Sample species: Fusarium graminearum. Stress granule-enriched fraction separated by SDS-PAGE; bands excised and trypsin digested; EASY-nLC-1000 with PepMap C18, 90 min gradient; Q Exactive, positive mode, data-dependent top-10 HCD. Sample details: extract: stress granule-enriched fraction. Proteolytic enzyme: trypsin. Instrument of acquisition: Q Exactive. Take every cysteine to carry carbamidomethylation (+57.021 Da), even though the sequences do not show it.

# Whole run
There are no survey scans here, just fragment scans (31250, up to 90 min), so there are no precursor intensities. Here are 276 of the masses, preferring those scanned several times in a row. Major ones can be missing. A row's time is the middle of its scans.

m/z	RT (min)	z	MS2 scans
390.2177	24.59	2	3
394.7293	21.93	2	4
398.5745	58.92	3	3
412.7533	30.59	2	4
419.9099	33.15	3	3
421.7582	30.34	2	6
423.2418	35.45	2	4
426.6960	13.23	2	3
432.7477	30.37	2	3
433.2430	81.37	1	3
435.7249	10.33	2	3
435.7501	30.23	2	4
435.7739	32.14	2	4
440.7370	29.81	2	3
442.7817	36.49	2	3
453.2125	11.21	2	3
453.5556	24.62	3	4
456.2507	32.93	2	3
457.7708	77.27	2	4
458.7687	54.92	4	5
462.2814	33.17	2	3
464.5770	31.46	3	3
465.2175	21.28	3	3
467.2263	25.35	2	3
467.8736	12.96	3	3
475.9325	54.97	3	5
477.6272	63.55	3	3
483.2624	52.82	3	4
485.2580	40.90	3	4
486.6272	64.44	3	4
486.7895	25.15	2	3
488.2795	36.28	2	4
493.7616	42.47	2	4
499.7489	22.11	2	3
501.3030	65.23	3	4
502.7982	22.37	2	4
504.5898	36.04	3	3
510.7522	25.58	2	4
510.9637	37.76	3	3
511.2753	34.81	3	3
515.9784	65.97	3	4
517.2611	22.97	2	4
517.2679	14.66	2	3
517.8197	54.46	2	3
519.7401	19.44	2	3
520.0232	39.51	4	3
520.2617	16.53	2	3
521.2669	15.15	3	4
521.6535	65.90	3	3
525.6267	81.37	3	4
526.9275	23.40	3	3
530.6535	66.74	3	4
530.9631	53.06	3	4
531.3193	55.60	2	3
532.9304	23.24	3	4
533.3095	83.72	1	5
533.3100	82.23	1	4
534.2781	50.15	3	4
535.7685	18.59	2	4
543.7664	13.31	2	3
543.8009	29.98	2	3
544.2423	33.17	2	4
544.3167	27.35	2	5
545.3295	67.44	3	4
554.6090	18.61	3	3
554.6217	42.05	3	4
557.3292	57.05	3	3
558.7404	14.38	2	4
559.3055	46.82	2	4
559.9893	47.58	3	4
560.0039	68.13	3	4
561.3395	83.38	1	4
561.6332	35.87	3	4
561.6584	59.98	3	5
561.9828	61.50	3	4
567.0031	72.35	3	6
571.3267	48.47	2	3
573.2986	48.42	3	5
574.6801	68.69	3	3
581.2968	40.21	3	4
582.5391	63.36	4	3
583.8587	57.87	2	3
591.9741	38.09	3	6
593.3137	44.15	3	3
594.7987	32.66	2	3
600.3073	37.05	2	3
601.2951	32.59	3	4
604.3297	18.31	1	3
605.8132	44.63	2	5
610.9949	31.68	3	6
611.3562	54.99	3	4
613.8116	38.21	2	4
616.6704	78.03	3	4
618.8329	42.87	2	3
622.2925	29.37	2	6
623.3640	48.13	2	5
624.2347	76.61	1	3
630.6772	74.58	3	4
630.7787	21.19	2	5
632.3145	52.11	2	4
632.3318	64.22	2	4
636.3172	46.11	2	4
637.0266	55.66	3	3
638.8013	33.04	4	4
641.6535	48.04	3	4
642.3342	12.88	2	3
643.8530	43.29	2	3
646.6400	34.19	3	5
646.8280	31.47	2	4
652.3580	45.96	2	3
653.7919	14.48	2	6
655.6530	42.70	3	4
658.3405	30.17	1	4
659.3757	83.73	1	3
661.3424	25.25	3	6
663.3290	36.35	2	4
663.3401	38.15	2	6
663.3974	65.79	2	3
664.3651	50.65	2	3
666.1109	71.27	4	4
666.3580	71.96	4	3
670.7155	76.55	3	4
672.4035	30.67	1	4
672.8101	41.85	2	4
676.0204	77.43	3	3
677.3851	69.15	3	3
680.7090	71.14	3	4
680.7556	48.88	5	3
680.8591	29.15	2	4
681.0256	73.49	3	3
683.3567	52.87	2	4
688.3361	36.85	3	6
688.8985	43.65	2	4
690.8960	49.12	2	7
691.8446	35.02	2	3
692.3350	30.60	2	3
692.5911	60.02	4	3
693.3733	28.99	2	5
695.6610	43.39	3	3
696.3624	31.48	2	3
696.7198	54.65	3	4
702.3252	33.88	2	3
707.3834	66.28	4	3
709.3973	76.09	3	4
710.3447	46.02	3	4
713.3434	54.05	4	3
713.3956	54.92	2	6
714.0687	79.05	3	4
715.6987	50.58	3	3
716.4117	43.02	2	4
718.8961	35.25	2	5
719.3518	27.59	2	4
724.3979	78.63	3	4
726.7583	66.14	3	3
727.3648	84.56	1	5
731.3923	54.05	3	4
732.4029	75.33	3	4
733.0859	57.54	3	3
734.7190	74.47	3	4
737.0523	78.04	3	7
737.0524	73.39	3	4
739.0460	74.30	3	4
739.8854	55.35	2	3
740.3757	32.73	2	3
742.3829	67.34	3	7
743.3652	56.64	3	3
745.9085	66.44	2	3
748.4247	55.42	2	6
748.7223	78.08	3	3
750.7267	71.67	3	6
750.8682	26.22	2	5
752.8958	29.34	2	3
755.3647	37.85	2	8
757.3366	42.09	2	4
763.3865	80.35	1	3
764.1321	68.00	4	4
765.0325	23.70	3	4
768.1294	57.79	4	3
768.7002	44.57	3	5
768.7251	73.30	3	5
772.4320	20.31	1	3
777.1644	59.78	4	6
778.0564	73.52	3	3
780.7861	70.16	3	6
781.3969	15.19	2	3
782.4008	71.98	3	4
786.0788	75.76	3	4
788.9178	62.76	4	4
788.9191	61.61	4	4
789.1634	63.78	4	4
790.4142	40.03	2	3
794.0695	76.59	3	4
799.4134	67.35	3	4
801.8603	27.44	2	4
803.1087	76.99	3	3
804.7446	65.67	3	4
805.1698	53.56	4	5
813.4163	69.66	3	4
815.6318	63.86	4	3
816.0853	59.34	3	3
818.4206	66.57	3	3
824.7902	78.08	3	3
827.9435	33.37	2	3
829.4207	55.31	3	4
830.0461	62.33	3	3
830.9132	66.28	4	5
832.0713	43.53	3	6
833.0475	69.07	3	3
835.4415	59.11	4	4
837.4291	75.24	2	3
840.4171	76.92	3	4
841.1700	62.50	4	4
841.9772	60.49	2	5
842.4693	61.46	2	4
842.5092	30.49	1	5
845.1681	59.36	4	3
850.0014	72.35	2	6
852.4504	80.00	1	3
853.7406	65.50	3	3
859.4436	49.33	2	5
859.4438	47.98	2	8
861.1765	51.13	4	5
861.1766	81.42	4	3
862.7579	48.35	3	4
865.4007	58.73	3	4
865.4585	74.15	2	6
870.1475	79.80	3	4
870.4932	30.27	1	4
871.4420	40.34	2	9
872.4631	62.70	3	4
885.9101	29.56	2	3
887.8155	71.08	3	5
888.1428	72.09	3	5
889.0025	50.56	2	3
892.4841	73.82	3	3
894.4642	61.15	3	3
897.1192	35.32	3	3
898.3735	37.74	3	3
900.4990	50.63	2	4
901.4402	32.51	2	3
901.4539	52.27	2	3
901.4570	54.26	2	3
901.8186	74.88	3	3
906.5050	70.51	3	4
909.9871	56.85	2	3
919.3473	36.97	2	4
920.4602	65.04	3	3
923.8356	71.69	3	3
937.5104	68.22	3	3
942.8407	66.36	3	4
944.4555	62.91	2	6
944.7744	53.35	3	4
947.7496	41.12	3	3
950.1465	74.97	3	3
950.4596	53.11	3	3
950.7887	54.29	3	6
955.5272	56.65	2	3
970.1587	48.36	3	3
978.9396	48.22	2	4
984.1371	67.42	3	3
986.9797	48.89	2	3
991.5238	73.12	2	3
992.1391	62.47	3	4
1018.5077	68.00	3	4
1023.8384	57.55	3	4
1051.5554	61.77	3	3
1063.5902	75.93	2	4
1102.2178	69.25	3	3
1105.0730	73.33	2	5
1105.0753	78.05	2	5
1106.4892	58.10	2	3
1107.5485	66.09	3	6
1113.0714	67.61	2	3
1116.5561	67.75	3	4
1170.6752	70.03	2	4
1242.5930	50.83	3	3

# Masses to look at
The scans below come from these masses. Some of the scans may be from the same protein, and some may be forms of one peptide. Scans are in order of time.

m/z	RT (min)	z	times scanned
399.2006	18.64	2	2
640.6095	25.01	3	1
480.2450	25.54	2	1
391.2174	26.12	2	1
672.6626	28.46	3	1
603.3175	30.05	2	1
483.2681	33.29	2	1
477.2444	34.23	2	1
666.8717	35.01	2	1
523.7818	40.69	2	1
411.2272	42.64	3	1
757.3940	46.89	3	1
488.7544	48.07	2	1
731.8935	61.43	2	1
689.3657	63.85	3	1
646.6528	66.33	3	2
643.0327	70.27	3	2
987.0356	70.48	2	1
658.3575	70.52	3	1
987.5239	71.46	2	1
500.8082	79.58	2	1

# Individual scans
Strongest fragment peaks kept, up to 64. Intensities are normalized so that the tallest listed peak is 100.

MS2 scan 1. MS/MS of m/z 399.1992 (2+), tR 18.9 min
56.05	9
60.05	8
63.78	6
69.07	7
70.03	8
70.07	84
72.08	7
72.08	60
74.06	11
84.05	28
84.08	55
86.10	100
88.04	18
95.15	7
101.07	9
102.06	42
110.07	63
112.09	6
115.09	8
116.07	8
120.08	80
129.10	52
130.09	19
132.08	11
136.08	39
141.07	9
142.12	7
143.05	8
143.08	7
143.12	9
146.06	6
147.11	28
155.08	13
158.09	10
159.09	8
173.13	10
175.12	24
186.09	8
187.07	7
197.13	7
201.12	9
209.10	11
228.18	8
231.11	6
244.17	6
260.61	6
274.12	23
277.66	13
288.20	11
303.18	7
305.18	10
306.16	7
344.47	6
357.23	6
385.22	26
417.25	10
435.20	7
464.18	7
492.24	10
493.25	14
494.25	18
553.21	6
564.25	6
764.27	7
Possible identities: none found

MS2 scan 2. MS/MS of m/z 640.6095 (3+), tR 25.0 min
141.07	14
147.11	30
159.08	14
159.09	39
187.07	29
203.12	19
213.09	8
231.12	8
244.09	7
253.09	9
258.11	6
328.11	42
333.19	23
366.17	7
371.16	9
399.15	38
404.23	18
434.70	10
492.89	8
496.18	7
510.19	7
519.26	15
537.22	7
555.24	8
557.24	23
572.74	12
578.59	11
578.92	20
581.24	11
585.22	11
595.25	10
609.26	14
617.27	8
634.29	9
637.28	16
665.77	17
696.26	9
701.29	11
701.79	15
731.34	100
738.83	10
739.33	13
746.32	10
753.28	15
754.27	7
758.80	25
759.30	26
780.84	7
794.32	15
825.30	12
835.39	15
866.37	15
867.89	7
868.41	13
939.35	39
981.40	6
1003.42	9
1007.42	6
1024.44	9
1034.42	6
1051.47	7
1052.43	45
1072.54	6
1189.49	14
Possible identities:
- ADAGEHDENIHPDDAWK - high
Protein: Phosphoribosylaminoimidazole-succinocarboxamide synthase (FG09453.1, I1RYJ7, Gibberella zeae)
Fragment ions: 147.11 (y1) | 159.08 (a2) | 159.09 (W immonium) | 187.07 (b2) | 213.09 (internal PD) | 244.09 (internal EN) | 253.09 (internal HD) | 258.11 (b3) | 328.11 (internal PDD) | 333.19 (y2) | 366.17 (y6(2+)) | 399.15 (internal PDDA) | 404.23 (y3) | 434.70 (y7(2+)) | 496.18 (internal HDEN) | 519.26 (y4) | 578.59 (y15(3+)) | 578.92 (y15(3+) isotope) | 581.24 (b6) | 595.25 (b11(2+)) | 634.29 (y5) | 696.26 (b7) | 701.29 (b13(2+)) | 701.79 (b13(2+) isotope) | 731.34 (y6) | 738.83 (y12(2+)) | 739.33 (y12(2+) isotope) | 758.80 (b14(2+)) | 759.30 (b14(2+) isotope) | 794.32 (b15(2+)) | 825.30 (b8) | 939.35 (b9) | 1024.44 (a10) | 1034.42 (b10-18) | 1052.43 (b10) | 1189.49 (b11)

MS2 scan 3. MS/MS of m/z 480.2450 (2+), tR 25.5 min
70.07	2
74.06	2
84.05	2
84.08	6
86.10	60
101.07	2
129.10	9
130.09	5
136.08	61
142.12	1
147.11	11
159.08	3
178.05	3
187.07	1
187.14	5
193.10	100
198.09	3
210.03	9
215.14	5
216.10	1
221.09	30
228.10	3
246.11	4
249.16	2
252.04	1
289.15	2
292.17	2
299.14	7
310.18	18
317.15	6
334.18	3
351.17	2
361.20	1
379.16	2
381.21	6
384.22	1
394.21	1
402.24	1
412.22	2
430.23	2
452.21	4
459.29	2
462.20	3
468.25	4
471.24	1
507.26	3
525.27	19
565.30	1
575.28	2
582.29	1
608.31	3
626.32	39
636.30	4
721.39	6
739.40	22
Possible identities:
- GYLTGSAYK - high
Protein: Phosphoribosylaminoimidazole-succinocarboxamide synthase (FG09453.1, I1RYJ7, Gibberella zeae)
Fragment ions: 74.06 (T immonium) | 84.08 (K-17 immonium) | 86.10 (L/I immonium) | 129.10 (y1-18) | 130.09 (y1-17) | 136.08 (Y immonium) | 147.11 (y1) | 159.08 (internal TG) | 187.14 (internal LT-28) | 193.10 (a2) | 198.09 (internal GSA-18) | 215.14 (internal LT) | 216.10 (internal GSA) | 221.09 (b2) | 228.10 (internal TGS-18) | 246.11 (internal TGS) | 292.17 (y2-18) | 310.18 (y2) | 317.15 (internal TGSA) | 334.18 (b3) | 361.20 (y7-18(2+)) | 379.16 (internal GSAY) | 381.21 (y3) | 468.25 (y4) | 471.24 (precursor-18(2+)) | 507.26 (y5-18) | 525.27 (y5) | 608.31 (y6-18) | 626.32 (y6) | 721.39 (y7-18) | 739.40 (y7)

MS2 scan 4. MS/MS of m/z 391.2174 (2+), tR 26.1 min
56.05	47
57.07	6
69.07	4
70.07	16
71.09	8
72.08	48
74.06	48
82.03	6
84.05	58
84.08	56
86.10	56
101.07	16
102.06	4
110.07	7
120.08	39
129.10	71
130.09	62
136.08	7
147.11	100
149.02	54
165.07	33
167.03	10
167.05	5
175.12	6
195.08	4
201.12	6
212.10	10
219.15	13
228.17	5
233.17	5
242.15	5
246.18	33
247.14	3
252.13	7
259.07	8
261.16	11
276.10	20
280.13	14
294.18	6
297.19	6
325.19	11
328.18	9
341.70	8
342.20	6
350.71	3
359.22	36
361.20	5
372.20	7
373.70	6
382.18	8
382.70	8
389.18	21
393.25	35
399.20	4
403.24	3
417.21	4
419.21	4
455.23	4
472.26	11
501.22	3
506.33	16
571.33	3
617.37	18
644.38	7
Possible identities: unassigned

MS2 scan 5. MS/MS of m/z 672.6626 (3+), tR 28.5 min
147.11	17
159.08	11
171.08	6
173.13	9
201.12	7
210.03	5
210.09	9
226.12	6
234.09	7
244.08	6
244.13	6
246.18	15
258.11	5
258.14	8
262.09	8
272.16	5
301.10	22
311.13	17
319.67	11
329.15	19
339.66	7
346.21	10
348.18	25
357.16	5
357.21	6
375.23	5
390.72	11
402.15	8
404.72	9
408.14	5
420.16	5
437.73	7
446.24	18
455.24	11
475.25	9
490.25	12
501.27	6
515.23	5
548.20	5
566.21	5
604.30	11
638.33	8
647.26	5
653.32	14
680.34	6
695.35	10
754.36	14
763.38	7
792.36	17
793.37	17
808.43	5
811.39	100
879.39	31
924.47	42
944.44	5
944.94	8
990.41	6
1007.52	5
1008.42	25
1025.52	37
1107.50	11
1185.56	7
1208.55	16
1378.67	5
Possible identities:
- KN[Deamidated]GTVHGITVESGMEEAQK - high
Protein: Phosphoribosylaminoimidazole-succinocarboxamide synthase (FG09453.1, I1RYJ7, Gibberella zeae)
Fragment ions: 147.11 (y1) | 226.12 (b2-18) | 244.13 (b2) | 258.14 (y2-17) | 272.16 (internal GIT) | 311.13 (internal EAQ-18) | 319.67 (b6(2+)) | 329.15 (internal EAQ) | 339.66 (b7-17(2+)) | 346.21 (y3) | 348.18 (b7(2+)) | 404.72 (b8(2+)) | 446.24 (b9-18(2+)) | 455.24 (b9(2+)) | 475.25 (y4) | 501.27 (b5) | 604.30 (y5) | 638.33 (b6) | 695.35 (b7) | 792.36 (y7) | 808.43 (b8) | 879.39 (y8) | 944.44 (y18(2+)) | 944.94 (y18(2+) isotope) | 1008.42 (y9) | 1107.50 (y10) | 1208.55 (y11) | 1378.67 (y13)

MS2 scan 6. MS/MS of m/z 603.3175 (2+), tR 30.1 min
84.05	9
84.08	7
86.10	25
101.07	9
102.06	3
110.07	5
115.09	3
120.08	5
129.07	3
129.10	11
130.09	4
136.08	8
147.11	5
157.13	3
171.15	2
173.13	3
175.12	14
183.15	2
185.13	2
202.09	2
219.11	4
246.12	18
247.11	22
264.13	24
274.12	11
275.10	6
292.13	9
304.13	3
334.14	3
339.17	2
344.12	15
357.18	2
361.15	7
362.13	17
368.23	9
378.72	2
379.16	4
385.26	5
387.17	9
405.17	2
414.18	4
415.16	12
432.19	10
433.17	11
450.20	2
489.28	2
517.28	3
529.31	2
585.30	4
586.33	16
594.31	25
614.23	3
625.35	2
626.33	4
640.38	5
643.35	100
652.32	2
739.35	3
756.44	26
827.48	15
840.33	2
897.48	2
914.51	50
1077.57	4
Possible identities:
- QYSAIGGGSPIR - high
Protein: Ferrochelatase (FUG_LOCUS541751, A0A2H3HB20, Gibberella zeae)
Fragment ions: 84.05 (Q-17 immonium) | 86.10 (L/I immonium) | 101.07 (a1) | 136.08 (Y immonium) | 157.13 (internal AI-28) | 175.12 (y1) | 185.13 (internal AI) | 264.13 (a2) | 274.12 (b2-18) | 275.10 (b2-17) | 292.13 (b2) | 361.15 (b3-18) | 362.13 (b3-17) | 368.23 (y3-17) | 378.72 (y8(2+)) | 379.16 (b3) | 385.26 (y3) | 432.19 (b4-18) | 433.17 (b4-17) | 450.20 (b4) | 529.31 (y5) | 586.33 (y6) | 594.31 (precursor-18(2+)) | 625.35 (y7-18) | 626.33 (y7-17) | 643.35 (y7) | 756.44 (y8) | 827.48 (y9) | 897.48 (y10-17) | 914.51 (y10) | 1077.57 (y11)

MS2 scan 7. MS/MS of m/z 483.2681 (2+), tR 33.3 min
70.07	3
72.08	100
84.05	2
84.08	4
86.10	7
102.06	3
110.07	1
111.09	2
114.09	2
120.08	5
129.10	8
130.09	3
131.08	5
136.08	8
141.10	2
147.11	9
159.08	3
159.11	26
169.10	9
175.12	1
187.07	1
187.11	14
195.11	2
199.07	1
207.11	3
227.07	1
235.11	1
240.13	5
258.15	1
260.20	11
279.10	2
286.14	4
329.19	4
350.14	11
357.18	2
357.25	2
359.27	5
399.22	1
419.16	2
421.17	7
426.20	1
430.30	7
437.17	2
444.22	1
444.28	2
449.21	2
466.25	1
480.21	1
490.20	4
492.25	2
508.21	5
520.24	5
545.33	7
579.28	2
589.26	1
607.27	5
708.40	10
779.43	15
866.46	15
Possible identities:
- VSAYDAVLK - high
Protein: Phosphoribosylaminoimidazole-succinocarboxamide synthase (FG09453.1, I1RYJ7, Gibberella zeae)
Fragment ions: 72.08 (V immonium) | 84.08 (K-17 immonium) | 86.10 (L/I immonium) | 129.10 (y1-18) | 130.09 (y1-17) | 131.08 (internal SA-28) | 136.08 (Y immonium) | 147.11 (y1) | 159.08 (internal SA) | 159.11 (a2) | 169.10 (b2-18) | 187.07 (internal DA) | 187.11 (b2) | 207.11 (internal AY-28) | 235.11 (internal AY) | 240.13 (b3-18) | 258.15 (b3) | 260.20 (y2) | 279.10 (internal YD) | 286.14 (internal DAV) | 350.14 (internal AYD) | 359.27 (y3) | 399.22 (internal DAVL) | 430.30 (y4) | 437.17 (internal SAYD) | 449.21 (internal YDAV) | 545.33 (y5) | 579.28 (a6) | 589.26 (b6-18) | 607.27 (b6) | 708.40 (y6) | 779.43 (y7) | 866.46 (y8)

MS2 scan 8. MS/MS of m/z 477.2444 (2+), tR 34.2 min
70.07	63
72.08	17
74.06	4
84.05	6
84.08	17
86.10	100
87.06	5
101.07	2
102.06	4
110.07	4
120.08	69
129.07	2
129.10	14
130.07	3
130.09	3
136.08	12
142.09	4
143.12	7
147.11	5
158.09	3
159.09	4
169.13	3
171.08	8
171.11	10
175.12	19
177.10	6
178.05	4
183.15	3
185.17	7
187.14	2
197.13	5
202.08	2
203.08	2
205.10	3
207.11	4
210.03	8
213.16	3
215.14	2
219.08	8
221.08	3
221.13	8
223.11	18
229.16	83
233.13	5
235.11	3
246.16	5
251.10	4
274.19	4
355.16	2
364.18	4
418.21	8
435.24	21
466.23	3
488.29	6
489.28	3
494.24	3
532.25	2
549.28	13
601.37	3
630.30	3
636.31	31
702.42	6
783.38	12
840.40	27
Possible identities:
- LGFSNPYR - high
Protein: Ferrochelatase (FUG_LOCUS541751, A0A2H3HB20, Gibberella zeae)
Fragment ions: 70.07 (P immonium) | 86.10 (L/I immonium) | 87.06 (N immonium) | 120.08 (F immonium) | 136.08 (Y immonium) | 143.12 (a2) | 158.09 (y1-17) | 171.11 (b2) | 175.12 (y1) | 177.10 (internal GF-28) | 202.08 (internal SN) | 205.10 (internal GF) | 207.11 (internal FS-28) | 235.11 (internal FS) | 418.21 (y3-17) | 435.24 (y3) | 532.25 (y4-17) | 549.28 (y4) | 636.31 (y5) | 783.38 (y6) | 840.40 (y7)

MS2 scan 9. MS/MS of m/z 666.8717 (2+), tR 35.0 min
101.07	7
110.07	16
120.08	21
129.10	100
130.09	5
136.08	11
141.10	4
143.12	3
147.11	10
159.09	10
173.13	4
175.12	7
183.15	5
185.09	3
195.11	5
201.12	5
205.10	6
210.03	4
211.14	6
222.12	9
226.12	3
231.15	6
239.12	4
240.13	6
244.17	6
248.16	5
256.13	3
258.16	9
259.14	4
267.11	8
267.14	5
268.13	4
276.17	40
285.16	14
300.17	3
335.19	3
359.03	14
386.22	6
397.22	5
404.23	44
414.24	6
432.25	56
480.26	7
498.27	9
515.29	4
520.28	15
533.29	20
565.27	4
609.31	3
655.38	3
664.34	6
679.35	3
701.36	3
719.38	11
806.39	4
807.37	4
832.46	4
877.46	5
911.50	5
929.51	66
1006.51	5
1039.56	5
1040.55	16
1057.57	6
Possible identities:
- FKQPLWTPSTK - high
Protein: Phosphoribosylaminoimidazole-succinocarboxamide synthase (FG09453.1, I1RYJ7, Gibberella zeae)
Fragment ions: 101.07 (Q immonium) | 120.08 (F immonium) | 129.10 (y1-18) | 130.09 (y1-17) | 147.11 (y1) | 159.09 (W immonium) | 183.15 (internal PL-28) | 185.09 (internal PS) | 211.14 (internal PL) | 226.12 (internal QP) | 248.16 (y2) | 258.16 (b2-18) | 259.14 (b2-17) | 276.17 (b2) | 300.17 (internal LW) | 335.19 (y3) | 386.22 (b3-18) | 397.22 (internal PLW) | 404.23 (b3) | 414.24 (y4-18) | 432.25 (y4) | 498.27 (internal PLWT) | 515.29 (y5-18) | 520.28 (y9-18(2+)) | 533.29 (y5) | 701.36 (y6-18) | 719.38 (y6) | 832.46 (y7) | 911.50 (y8-18) | 929.51 (y8) | 1039.56 (y9-18) | 1040.55 (y9-17) | 1057.57 (y9)

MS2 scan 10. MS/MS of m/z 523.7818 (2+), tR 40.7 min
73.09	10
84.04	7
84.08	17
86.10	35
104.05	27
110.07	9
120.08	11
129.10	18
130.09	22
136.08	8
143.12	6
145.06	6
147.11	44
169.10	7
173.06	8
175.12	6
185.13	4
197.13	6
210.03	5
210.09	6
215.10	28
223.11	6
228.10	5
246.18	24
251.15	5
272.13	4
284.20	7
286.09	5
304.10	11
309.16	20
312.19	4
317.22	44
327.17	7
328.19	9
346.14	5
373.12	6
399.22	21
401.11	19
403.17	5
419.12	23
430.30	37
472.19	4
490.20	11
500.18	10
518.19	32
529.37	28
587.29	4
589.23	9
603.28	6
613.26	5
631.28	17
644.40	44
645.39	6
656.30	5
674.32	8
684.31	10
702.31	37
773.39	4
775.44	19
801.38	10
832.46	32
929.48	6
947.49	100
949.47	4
Possible identities: no peptide assigned

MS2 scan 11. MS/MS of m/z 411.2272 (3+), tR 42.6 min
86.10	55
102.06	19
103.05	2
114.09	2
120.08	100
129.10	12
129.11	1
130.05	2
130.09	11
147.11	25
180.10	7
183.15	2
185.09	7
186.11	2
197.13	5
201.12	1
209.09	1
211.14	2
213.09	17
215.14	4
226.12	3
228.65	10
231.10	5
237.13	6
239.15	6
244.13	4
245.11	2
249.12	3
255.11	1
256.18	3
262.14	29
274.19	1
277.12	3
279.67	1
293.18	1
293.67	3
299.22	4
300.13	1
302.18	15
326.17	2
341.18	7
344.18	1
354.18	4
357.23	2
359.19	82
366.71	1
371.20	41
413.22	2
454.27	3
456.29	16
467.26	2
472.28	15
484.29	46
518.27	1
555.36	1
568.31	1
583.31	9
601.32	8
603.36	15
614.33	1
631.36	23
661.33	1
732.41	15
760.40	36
Possible identities:
- VRDLFELPDK - high
Protein: Phosphoribosylaminoimidazole-succinocarboxamide synthase (FG09453.1, I1RYJ7, Gibberella zeae)
Fragment ions: 86.10 (L/I immonium) | 102.06 (E immonium) | 120.08 (F immonium) | 129.10 (y1-18) | 129.11 (R immonium) | 130.09 (y1-17) | 147.11 (y1) | 180.10 (y3(2+)) | 183.15 (internal LP-28) | 185.09 (internal PD-28) | 186.11 (b3(2+)) | 211.14 (internal LP) | 213.09 (internal PD) | 239.15 (b2-17) | 244.13 (y2-18) | 245.11 (y2-17) | 249.12 (internal FE-28) | 256.18 (b2) | 262.14 (y2) | 277.12 (internal FE) | 326.17 (y8(3+)) | 341.18 (y3-18) | 354.18 (b3-17) | 359.19 (y3) | 371.20 (b3) | 454.27 (y4-18) | 456.29 (a4) | 467.26 (b4-17) | 472.28 (y4) | 484.29 (b4) | 583.31 (y5-18) | 601.32 (y5) | 603.36 (a5) | 614.33 (b5-17) | 631.36 (b5) | 732.41 (a6) | 760.40 (b6)

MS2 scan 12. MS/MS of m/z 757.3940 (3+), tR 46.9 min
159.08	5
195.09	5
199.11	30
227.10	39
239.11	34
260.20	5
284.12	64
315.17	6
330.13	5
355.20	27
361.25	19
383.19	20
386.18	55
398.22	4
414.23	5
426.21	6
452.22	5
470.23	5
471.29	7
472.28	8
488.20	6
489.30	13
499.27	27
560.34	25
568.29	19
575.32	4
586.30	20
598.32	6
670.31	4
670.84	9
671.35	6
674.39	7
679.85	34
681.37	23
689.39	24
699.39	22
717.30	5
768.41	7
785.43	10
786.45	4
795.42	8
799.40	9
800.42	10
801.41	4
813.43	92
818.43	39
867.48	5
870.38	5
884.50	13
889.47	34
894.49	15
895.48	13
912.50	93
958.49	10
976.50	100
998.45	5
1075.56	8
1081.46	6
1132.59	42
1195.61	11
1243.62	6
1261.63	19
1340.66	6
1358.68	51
Possible identities:
- THFISLNVPEGVSAEEAQTIK - high
Protein: Phosphoribosylaminoimidazole-succinocarboxamide synthase (FG09453.1, I1RYJ7, Gibberella zeae)
Fragment ions: 159.08 (internal SA) | 199.11 (internal PE-28) | 227.10 (internal PE) | 239.11 (b2) | 260.20 (y2) | 284.12 (internal PEG) | 315.17 (internal SLN) | 330.13 (internal AEE) | 361.25 (y3) | 383.19 (internal VPEG) | 386.18 (b3) | 398.22 (internal HFI) | 414.23 (internal SLNV) | 472.28 (y4-17) | 489.30 (y4) | 499.27 (b4) | 560.34 (y5) | 568.29 (b5-18) | 586.30 (b5) | 670.84 (y13-18(2+)) | 679.85 (y13(2+)) | 681.37 (b6-18) | 689.39 (y6) | 699.39 (b6) | 785.43 (a7) | 795.42 (b7-18) | 800.42 (y7-18) | 813.43 (b7) | 818.43 (y7) | 884.50 (a8) | 889.47 (y8) | 894.49 (b8-18) | 912.50 (b8) | 958.49 (y9-18) | 976.50 (y9) | 1075.56 (y10) | 1132.59 (y11) | 1195.61 (b11) | 1243.62 (y12-18) | 1261.63 (y12) | 1358.68 (y13)

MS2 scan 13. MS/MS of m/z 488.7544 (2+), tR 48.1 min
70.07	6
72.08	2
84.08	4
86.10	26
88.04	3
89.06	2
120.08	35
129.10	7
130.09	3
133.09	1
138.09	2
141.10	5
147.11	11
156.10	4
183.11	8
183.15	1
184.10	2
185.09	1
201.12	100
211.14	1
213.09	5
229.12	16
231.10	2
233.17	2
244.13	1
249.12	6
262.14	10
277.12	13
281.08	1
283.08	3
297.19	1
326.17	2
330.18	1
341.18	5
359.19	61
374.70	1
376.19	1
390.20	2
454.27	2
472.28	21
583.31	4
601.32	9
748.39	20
Compared with scan 11, the neutral mass is about 255.17 Da lighter. Shared peaks include that scan's y1, y2, y3, y4 and y5. Shifted by that mass: scan 11's b4 to 229.12 (b2 here), b5 to 376.19 (b3 here).
Possible identities:
- DLFELPDK - high
Protein: Phosphoribosylaminoimidazole-succinocarboxamide synthase (FG09453.1, I1RYJ7, Gibberella zeae)
Fragment ions: 70.07 (P immonium) | 84.08 (K-17 immonium) | 86.10 (L/I immonium) | 88.04 (a1) | 120.08 (F immonium) | 129.10 (y1-18) | 130.09 (y1-17) | 147.11 (y1) | 183.15 (internal LP-28) | 185.09 (internal PD-28) | 201.12 (a2) | 211.14 (internal LP) | 213.09 (internal PD) | 229.12 (b2) | 244.13 (y2-18) | 249.12 (internal FE-28) | 262.14 (y2) | 277.12 (internal FE) | 326.17 (internal LPD) | 341.18 (y3-18) | 359.19 (y3) | 374.70 (y6(2+)) | 376.19 (b3) | 390.20 (internal LFE) | 454.27 (y4-18) | 472.28 (y4) | 583.31 (y5-18) | 601.32 (y5) | 748.39 (y6)

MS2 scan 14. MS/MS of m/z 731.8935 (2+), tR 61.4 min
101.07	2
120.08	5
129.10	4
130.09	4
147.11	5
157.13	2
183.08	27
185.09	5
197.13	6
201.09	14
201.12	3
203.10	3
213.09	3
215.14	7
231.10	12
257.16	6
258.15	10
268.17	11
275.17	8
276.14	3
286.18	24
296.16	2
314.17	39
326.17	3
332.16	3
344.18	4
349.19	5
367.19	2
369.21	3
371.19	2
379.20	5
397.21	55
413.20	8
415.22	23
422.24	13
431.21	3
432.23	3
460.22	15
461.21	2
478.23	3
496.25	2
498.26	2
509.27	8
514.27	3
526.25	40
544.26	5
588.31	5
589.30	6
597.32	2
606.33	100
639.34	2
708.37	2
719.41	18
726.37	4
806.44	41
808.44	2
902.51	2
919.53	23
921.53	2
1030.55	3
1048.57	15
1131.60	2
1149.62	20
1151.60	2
Possible identities:
- [Acetyl]-SALTEISLPSFQK - high
Protein: Phosphoribosylaminoimidazole-succinocarboxamide synthase (FG09453.1, I1RYJ7, Gibberella zeae)
Fragment ions: 101.07 (Q immonium) | 120.08 (F immonium) | 129.10 (y1-18) | 130.09 (y1-17) | 147.11 (y1) | 183.08 (b2-18) | 185.09 (internal PS) | 197.13 (internal LT-18) | 201.09 (b2) | 201.12 (internal IS) | 203.10 (internal TE-28) | 213.09 (internal TE-18) | 215.14 (internal LT) | 231.10 (internal TE) | 257.16 (y2-18) | 258.15 (y2-17) | 275.17 (y2) | 276.14 (internal FQ) | 286.18 (a3) | 296.16 (b3-18) | 314.17 (b3) | 326.17 (internal LTE-18) | 332.16 (internal PSF) | 344.18 (internal LTE) | 397.21 (b4-18) | 415.22 (b4) | 422.24 (y3) | 431.21 (internal TEIS) | 460.22 (internal PSFQ) | 509.27 (y4) | 526.25 (b5-18) | 588.31 (y5-18) | 589.30 (y5-17) | 606.33 (y5) | 639.34 (b6-18) | 719.41 (y6) | 726.37 (b7-18) | 806.44 (y7) | 919.53 (y8) | 1030.55 (y9-18) | 1048.57 (y9) | 1131.60 (y10-18) | 1149.62 (y10)

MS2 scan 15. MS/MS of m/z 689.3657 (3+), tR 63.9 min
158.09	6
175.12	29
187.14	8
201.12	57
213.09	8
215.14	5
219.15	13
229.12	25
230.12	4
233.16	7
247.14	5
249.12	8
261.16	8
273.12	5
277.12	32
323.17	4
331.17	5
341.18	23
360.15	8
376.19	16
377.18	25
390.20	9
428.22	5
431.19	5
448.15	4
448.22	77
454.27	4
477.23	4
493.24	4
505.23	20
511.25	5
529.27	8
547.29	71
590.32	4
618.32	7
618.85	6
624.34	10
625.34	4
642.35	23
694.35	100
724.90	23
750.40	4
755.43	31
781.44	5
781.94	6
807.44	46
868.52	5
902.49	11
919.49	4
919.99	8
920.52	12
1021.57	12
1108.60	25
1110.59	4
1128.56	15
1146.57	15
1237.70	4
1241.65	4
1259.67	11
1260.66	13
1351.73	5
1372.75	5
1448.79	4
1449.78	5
Compared with scan 13, this peptide measures about 1089.58 Da heavier. Recurring here: scan 13's b2 and b3. Shifted by that mass, divided by the ion's charge: that scan's y2 to 1351.73 (y12 here), y3 to 1448.79 (y13 here), y6(2+) to 919.49 (y16(2+) here).
Possible identities:
- DLFELPDKSTLLFVASDR - high
Protein: Phosphoribosylaminoimidazole-succinocarboxamide synthase (FG09453.1, I1RYJ7, Gibberella zeae)
Fragment ions: 158.09 (y1-17) | 175.12 (y1) | 187.14 (internal TL-28) | 201.12 (a2) | 213.09 (internal PD) | 215.14 (internal TL) | 219.15 (internal FV-28) | 229.12 (b2) | 233.16 (internal LF-28) | 247.14 (internal FV) | 249.12 (internal FE-28) | 261.16 (internal LF) | 273.12 (y2-17) | 277.12 (internal FE) | 331.17 (internal DKS) | 341.18 (internal PDK) | 360.15 (y3-17) | 376.19 (b3) | 377.18 (y3) | 390.20 (internal LFE) | 428.22 (internal PDKS) | 431.19 (y4-17) | 448.22 (y4) | 454.27 (internal LPDK) | 477.23 (a4) | 505.23 (b4) | 529.27 (y5-18) | 547.29 (y5) | 590.32 (a5) | 618.32 (b5) | 618.85 (y11(2+)) | 642.35 (internal PDKSTL) | 694.35 (y6) | 724.90 (y13(2+)) | 781.44 (y14(2+)) | 781.94 (y14(2+) isotope) | 807.44 (y7) | 919.49 (y16(2+)) | 919.99 (y16(2+) isotope) | 920.52 (y8) | 1021.57 (y9) | 1108.60 (y10) | 1128.56 (b10-18) | 1146.57 (b10) | 1241.65 (b11-18) | 1259.67 (b11) | 1351.73 (y12) | 1372.75 (b12) | 1448.79 (y13)

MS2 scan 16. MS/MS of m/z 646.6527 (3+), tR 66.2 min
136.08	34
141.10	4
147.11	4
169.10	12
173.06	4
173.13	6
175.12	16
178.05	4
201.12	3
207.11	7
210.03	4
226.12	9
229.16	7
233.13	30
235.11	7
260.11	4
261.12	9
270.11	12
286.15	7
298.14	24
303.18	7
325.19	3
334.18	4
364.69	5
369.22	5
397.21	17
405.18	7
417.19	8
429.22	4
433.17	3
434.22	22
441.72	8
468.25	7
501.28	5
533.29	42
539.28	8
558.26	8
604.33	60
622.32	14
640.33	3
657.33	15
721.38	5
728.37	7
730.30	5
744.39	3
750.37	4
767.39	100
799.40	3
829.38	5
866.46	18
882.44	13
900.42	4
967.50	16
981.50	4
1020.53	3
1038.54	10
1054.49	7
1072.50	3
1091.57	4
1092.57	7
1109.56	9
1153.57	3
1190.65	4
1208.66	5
Possible identities:
- GDPYPAEVAATVYAVMQR - high
Protein: Ferrochelatase (FUG_LOCUS541751, A0A2H3HB20, Gibberella zeae)
Fragment ions: 136.08 (Y immonium) | 141.10 (internal PA-28) | 169.10 (internal PA) | 173.06 (b2) | 173.13 (internal TV-28) | 175.12 (y1) | 201.12 (internal TV) | 207.11 (internal YA-28) | 233.13 (internal PY-28) | 235.11 (internal YA) | 260.11 (internal MQ) | 261.12 (internal PY) | 270.11 (b3) | 286.15 (y2-17) | 298.14 (internal PAE) | 303.18 (y2) | 334.18 (internal VYA) | 397.21 (internal PAEV) | 405.18 (a4) | 417.19 (y3-17) | 429.22 (internal PYPA) | 433.17 (b4) | 434.22 (y3) | 468.25 (internal PAEVA) | 533.29 (y4) | 539.28 (internal PAEVAA) | 558.26 (internal PYPAE) | 604.33 (y5) | 657.33 (internal PYPAEV) | 730.30 (b7) | 744.39 (y14-18(2+)) | 750.37 (y6-17) | 767.39 (y6) | 829.38 (b8) | 866.46 (y7) | 900.42 (b9) | 967.50 (y8) | 1020.53 (y9-18) | 1038.54 (y9) | 1054.49 (b11-18) | 1072.50 (b11) | 1091.57 (y10-18) | 1092.57 (y10-17) | 1109.56 (y10) | 1153.57 (b12-18) | 1190.65 (y11-18) | 1208.66 (y11)

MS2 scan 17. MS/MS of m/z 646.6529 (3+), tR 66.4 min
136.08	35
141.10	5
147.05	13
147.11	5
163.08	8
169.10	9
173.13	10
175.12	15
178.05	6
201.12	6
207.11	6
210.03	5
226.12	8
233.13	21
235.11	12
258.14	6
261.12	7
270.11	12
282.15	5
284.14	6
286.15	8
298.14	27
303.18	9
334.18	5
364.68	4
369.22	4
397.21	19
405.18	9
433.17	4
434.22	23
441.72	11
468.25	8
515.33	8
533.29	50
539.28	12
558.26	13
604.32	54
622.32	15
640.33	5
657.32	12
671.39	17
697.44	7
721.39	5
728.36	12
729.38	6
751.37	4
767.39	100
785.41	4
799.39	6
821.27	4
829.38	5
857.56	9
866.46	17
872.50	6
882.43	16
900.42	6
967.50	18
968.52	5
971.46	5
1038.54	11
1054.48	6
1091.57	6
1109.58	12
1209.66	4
Same precursor as scan 16 and at about the same time. Shared peaks include scan 16's y3, y4, y5, y6, y7, y8, y9 and y10.
Possible identities:
- GDPYPAEVAATVYAVMQR - high
Protein: Ferrochelatase (FUG_LOCUS541751, A0A2H3HB20, Gibberella zeae)
Fragment ions: 136.08 (Y immonium) | 141.10 (internal PA-28) | 169.10 (internal PA) | 173.13 (internal TV-28) | 175.12 (y1) | 201.12 (internal TV) | 207.11 (internal YA-28) | 233.13 (internal PY-28) | 235.11 (internal YA) | 261.12 (internal PY) | 270.11 (b3) | 286.15 (y2-17) | 298.14 (internal PAE) | 303.18 (y2) | 334.18 (internal VYA) | 397.21 (internal PAEV) | 405.18 (a4) | 433.17 (b4) | 434.22 (y3) | 468.25 (internal PAEVA) | 533.29 (y4) | 539.28 (internal PAEVAA) | 558.26 (internal PYPAE) | 604.32 (y5) | 657.32 (internal PYPAEV) | 767.39 (y6) | 829.38 (b8) | 866.46 (y7) | 900.42 (b9) | 967.50 (y8) | 971.46 (b10) | 1038.54 (y9) | 1054.48 (b11-18) | 1091.57 (y10-18) | 1109.58 (y10)

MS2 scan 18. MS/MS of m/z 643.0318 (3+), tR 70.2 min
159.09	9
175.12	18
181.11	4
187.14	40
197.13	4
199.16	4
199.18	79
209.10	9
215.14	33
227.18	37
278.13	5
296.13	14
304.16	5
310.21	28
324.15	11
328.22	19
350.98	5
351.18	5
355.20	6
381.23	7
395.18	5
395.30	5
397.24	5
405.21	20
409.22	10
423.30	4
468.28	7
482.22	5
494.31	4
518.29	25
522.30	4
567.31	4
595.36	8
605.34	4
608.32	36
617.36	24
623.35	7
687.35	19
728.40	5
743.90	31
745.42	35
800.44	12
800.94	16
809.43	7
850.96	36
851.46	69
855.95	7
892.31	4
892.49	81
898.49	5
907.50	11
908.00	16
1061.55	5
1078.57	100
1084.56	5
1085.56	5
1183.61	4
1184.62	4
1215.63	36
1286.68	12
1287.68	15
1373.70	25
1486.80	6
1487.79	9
Possible identities:
- ILTLLSAHWFQVLTER - high
Protein: Phosphoribosylaminoimidazole-succinocarboxamide synthase (FG09453.1, I1RYJ7, Gibberella zeae)
Fragment ions: 159.09 (W immonium) | 175.12 (y1) | 181.11 (internal AH-28) | 187.14 (internal LT-28) | 197.13 (internal LT-18) | 199.18 (a2) | 209.10 (internal AH) | 215.14 (internal LT) | 227.18 (b2) | 304.16 (y2) | 310.21 (b3-18) | 324.15 (internal HW) | 328.22 (b3) | 395.18 (internal AHW) | 405.21 (y3) | 409.22 (internal LSAH) | 423.30 (b4-18) | 482.22 (internal SAHW) | 518.29 (y4) | 605.34 (y15(3+)) | 608.32 (y9(2+)) | 617.36 (y5) | 687.35 (y11(2+)) | 728.40 (y6-17) | 743.90 (y12(2+)) | 745.42 (y6) | 800.44 (y13(2+)) | 800.94 (y13(2+) isotope) | 850.96 (y14(2+)) | 851.46 (y14(2+) isotope) | 892.49 (y7) | 898.49 (y15-18(2+)) | 907.50 (y15(2+)) | 908.00 (y15(2+) isotope) | 1061.55 (y8-17) | 1078.57 (y8) | 1215.63 (y9) | 1286.68 (y10) | 1287.68 (y10 isotope) | 1373.70 (y11)

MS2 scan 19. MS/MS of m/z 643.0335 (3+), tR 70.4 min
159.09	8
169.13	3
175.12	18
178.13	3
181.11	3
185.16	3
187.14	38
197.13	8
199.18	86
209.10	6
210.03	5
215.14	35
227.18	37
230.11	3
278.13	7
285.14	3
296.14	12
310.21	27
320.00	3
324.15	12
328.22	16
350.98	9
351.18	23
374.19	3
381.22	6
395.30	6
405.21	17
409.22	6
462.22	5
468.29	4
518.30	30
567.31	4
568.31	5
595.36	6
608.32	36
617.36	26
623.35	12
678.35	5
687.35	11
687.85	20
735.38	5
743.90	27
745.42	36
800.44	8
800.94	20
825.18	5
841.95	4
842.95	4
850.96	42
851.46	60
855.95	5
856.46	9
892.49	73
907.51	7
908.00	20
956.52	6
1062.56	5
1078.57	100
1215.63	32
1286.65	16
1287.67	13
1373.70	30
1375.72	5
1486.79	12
Same precursor as scan 18 and at about the same time. Recurring here: scan 18's y9, y9(2+), y11, y11(2+), y12(2+), y13(2+), y14(2+) and y15(2+).
Possible identities:
- ILTLLSAHWFQVLTER - high
Protein: Phosphoribosylaminoimidazole-succinocarboxamide synthase (FG09453.1, I1RYJ7, Gibberella zeae)
Fragment ions: 159.09 (W immonium) | 175.12 (y1) | 181.11 (internal AH-28) | 187.14 (internal LT-28) | 197.13 (internal LT-18) | 199.18 (a2) | 209.10 (internal AH) | 215.14 (internal LT) | 227.18 (b2) | 278.13 (internal SAH-18) | 296.14 (internal SAH) | 310.21 (b3-18) | 324.15 (internal HW) | 328.22 (b3) | 405.21 (y3) | 409.22 (internal LSAH) | 462.22 (internal WFQ) | 518.30 (y4) | 608.32 (y9(2+)) | 617.36 (y5) | 678.35 (y11-18(2+)) | 687.35 (y11(2+)) | 735.38 (y12-17(2+)) | 743.90 (y12(2+)) | 745.42 (y6) | 800.44 (y13(2+)) | 841.95 (y14-18(2+)) | 850.96 (y14(2+)) | 851.46 (y14(2+) isotope) | 892.49 (y7) | 907.51 (y15(2+)) | 1078.57 (y8) | 1215.63 (y9) | 1373.70 (y11) | 1486.79 (y12)

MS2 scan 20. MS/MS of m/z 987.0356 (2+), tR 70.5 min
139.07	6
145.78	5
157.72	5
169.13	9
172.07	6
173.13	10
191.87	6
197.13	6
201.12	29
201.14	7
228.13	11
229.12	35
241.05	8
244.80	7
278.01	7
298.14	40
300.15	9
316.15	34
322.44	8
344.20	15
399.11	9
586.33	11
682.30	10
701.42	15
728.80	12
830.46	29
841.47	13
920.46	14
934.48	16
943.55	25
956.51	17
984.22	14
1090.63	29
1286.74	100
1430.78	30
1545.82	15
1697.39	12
Possible identities:
- VESLNGSPVFIEALADIAK - fairly high
Protein: Ferrochelatase (FUG_LOCUS541751, A0A2H3HB20, Gibberella zeae)
Fragment ions: 169.13 (internal PV-28) | 172.07 (internal NG) | 197.13 (internal PV) | 201.12 (a2) | 228.13 (internal LN) | 229.12 (b2) | 298.14 (b3-18) | 300.15 (internal LAD) | 316.15 (b3) | 344.20 (internal PVF) | 586.33 (internal PVFIE) | 701.42 (y7) | 830.46 (y8) | 943.55 (y9) | 1090.63 (y10) | 1286.74 (y12) | 1430.78 (y14)

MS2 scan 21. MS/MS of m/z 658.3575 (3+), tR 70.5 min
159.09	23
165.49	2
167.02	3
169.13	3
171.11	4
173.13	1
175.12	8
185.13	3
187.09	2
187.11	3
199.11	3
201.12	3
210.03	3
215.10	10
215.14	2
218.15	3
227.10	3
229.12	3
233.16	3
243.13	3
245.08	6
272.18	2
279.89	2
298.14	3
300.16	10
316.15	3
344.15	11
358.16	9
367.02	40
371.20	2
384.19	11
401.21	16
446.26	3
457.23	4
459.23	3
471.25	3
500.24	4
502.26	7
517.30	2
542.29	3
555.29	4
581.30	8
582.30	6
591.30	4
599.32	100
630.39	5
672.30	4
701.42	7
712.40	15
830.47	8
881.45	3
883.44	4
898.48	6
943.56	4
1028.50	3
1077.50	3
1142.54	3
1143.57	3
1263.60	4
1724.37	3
The same neutral mass as scan 20, at another charge and at about the same time. Recurring here: scan 20's b2, b3, y7, y8 and y9.
Possible identities:
- VESLNGSPVFIEALADIAK - fairly high
Protein: Ferrochelatase (FUG_LOCUS541751, A0A2H3HB20, Gibberella zeae)
Fragment ions: 201.12 (a2) | 218.15 (y2) | 229.12 (b2) | 298.14 (b3-18) | 316.15 (b3) | 446.26 (y4) | 517.30 (y5) | 582.30 (b6-18) | 630.39 (y6) | 701.42 (y7) | 830.47 (y8) | 883.44 (b9) | 943.56 (y9)

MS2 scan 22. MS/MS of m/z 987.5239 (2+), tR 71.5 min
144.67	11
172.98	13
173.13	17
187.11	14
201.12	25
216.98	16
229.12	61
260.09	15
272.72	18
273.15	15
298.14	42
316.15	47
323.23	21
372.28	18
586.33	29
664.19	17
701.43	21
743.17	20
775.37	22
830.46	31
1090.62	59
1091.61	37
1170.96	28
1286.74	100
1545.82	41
Relative to scan 20, the neutral mass is about 0.98 Da heavier. Recurring here: scan 20's b2, b3, y7, y8, y10 and y12.
Possible identities:
- VESLN[Deamidated]GSPVFIEALADIAK - fairly high
Protein: Ferrochelatase (FUG_LOCUS541751, A0A2H3HB20, Gibberella zeae)
Fragment ions: 201.12 (a2) | 229.12 (b2) | 260.09 (internal N[Deamidated]GS) | 298.14 (b3-18) | 316.15 (b3) | 701.43 (y7) | 830.46 (y8) | 1090.62 (y10) | 1286.74 (y12) | 1545.82 (y15)

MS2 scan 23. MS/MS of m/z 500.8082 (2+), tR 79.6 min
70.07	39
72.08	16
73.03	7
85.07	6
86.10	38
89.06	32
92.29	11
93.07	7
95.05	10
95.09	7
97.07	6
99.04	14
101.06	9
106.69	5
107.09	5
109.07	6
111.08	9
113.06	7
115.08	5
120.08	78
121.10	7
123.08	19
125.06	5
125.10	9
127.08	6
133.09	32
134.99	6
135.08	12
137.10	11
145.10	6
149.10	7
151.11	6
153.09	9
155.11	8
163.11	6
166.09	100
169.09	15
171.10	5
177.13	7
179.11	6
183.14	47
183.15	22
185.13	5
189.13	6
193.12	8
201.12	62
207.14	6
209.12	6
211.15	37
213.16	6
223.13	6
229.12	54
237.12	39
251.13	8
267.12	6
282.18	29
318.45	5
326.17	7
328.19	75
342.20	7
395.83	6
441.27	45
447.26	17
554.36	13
Possible identities:
- DLVLIPIAF - high
Protein: Ferrochelatase (FUG_LOCUS541751, A0A2H3HB20, Gibberella zeae)
Fragment ions: 70.07 (P immonium) | 72.08 (V immonium) | 86.10 (L/I immonium) | 120.08 (F immonium) | 166.09 (y1) | 183.15 (internal IP-28) | 201.12 (a2) | 211.15 (internal IP) | 213.16 (internal LV) | 229.12 (b2) | 237.12 (y2) | 282.18 (internal PIA) | 328.19 (b3) | 441.27 (b4) | 447.26 (y4) | 554.36 (b5)

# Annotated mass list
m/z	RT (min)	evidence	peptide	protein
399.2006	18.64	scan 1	unknown	-
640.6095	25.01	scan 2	ADAGEHDENIHPDDAWK	Phosphoribosylaminoimidazole-succinocarboxamide synthase (I1RYJ7)
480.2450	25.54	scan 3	GYLTGSAYK	Phosphoribosylaminoimidazole-succinocarboxamide synthase (I1RYJ7)
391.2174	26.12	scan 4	unknown	-
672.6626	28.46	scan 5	KN[Deamidated]GTVHGITVESGMEEAQK	Phosphoribosylaminoimidazole-succinocarboxamide synthase (I1RYJ7)
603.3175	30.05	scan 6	QYSAIGGGSPIR	Ferrochelatase (A0A2H3HB20)
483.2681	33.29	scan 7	VSAYDAVLK	Phosphoribosylaminoimidazole-succinocarboxamide synthase (I1RYJ7)
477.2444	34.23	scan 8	LGFSNPYR	Ferrochelatase (A0A2H3HB20)
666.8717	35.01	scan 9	FKQPLWTPSTK	Phosphoribosylaminoimidazole-succinocarboxamide synthase (I1RYJ7)
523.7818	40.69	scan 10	unknown	-
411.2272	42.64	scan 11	VRDLFELPDK	Phosphoribosylaminoimidazole-succinocarboxamide synthase (I1RYJ7)
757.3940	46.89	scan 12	THFISLNVPEGVSAEEAQTIK	Phosphoribosylaminoimidazole-succinocarboxamide synthase (I1RYJ7)
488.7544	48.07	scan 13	DLFELPDK	Phosphoribosylaminoimidazole-succinocarboxamide synthase (I1RYJ7)
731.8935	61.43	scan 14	[Acetyl]-SALTEISLPSFQK	Phosphoribosylaminoimidazole-succinocarboxamide synthase (I1RYJ7)
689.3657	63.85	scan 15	DLFELPDKSTLLFVASDR	Phosphoribosylaminoimidazole-succinocarboxamide synthase (I1RYJ7)
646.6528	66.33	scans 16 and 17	GDPYPAEVAATVYAVMQR	Ferrochelatase (A0A2H3HB20)
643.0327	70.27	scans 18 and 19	ILTLLSAHWFQVLTER	Phosphoribosylaminoimidazole-succinocarboxamide synthase (I1RYJ7)
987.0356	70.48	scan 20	VESLNGSPVFIEALADIAK	Ferrochelatase (A0A2H3HB20)
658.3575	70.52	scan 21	VESLNGSPVFIEALADIAK	Ferrochelatase (A0A2H3HB20)
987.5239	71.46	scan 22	VESLN[Deamidated]GSPVFIEALADIAK	Ferrochelatase (A0A2H3HB20)
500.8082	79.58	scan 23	DLVLIPIAF	Ferrochelatase (A0A2H3HB20)

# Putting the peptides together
- Scans 2, 3, 5, 7, 9, 11, 12, 13, 14, 15, 18 and 19: 11 peptides of Phosphoribosylaminoimidazole-succinocarboxamide synthase (FG09453.1, I1RYJ7, Gibberella zeae). These scans cover residues 2-14, 20-48, 57-72, 78-98, 118-126 and 130-176 of its 305 residues.
- Scans 6, 8, 16, 17, 20, 21, 22 and 23: 5 peptides of Ferrochelatase (FUG_LOCUS541751, A0A2H3HB20, Gibberella zeae). These scans cover residues 106-117, 269-294, 325-333 and 361-379 of its 419 residues.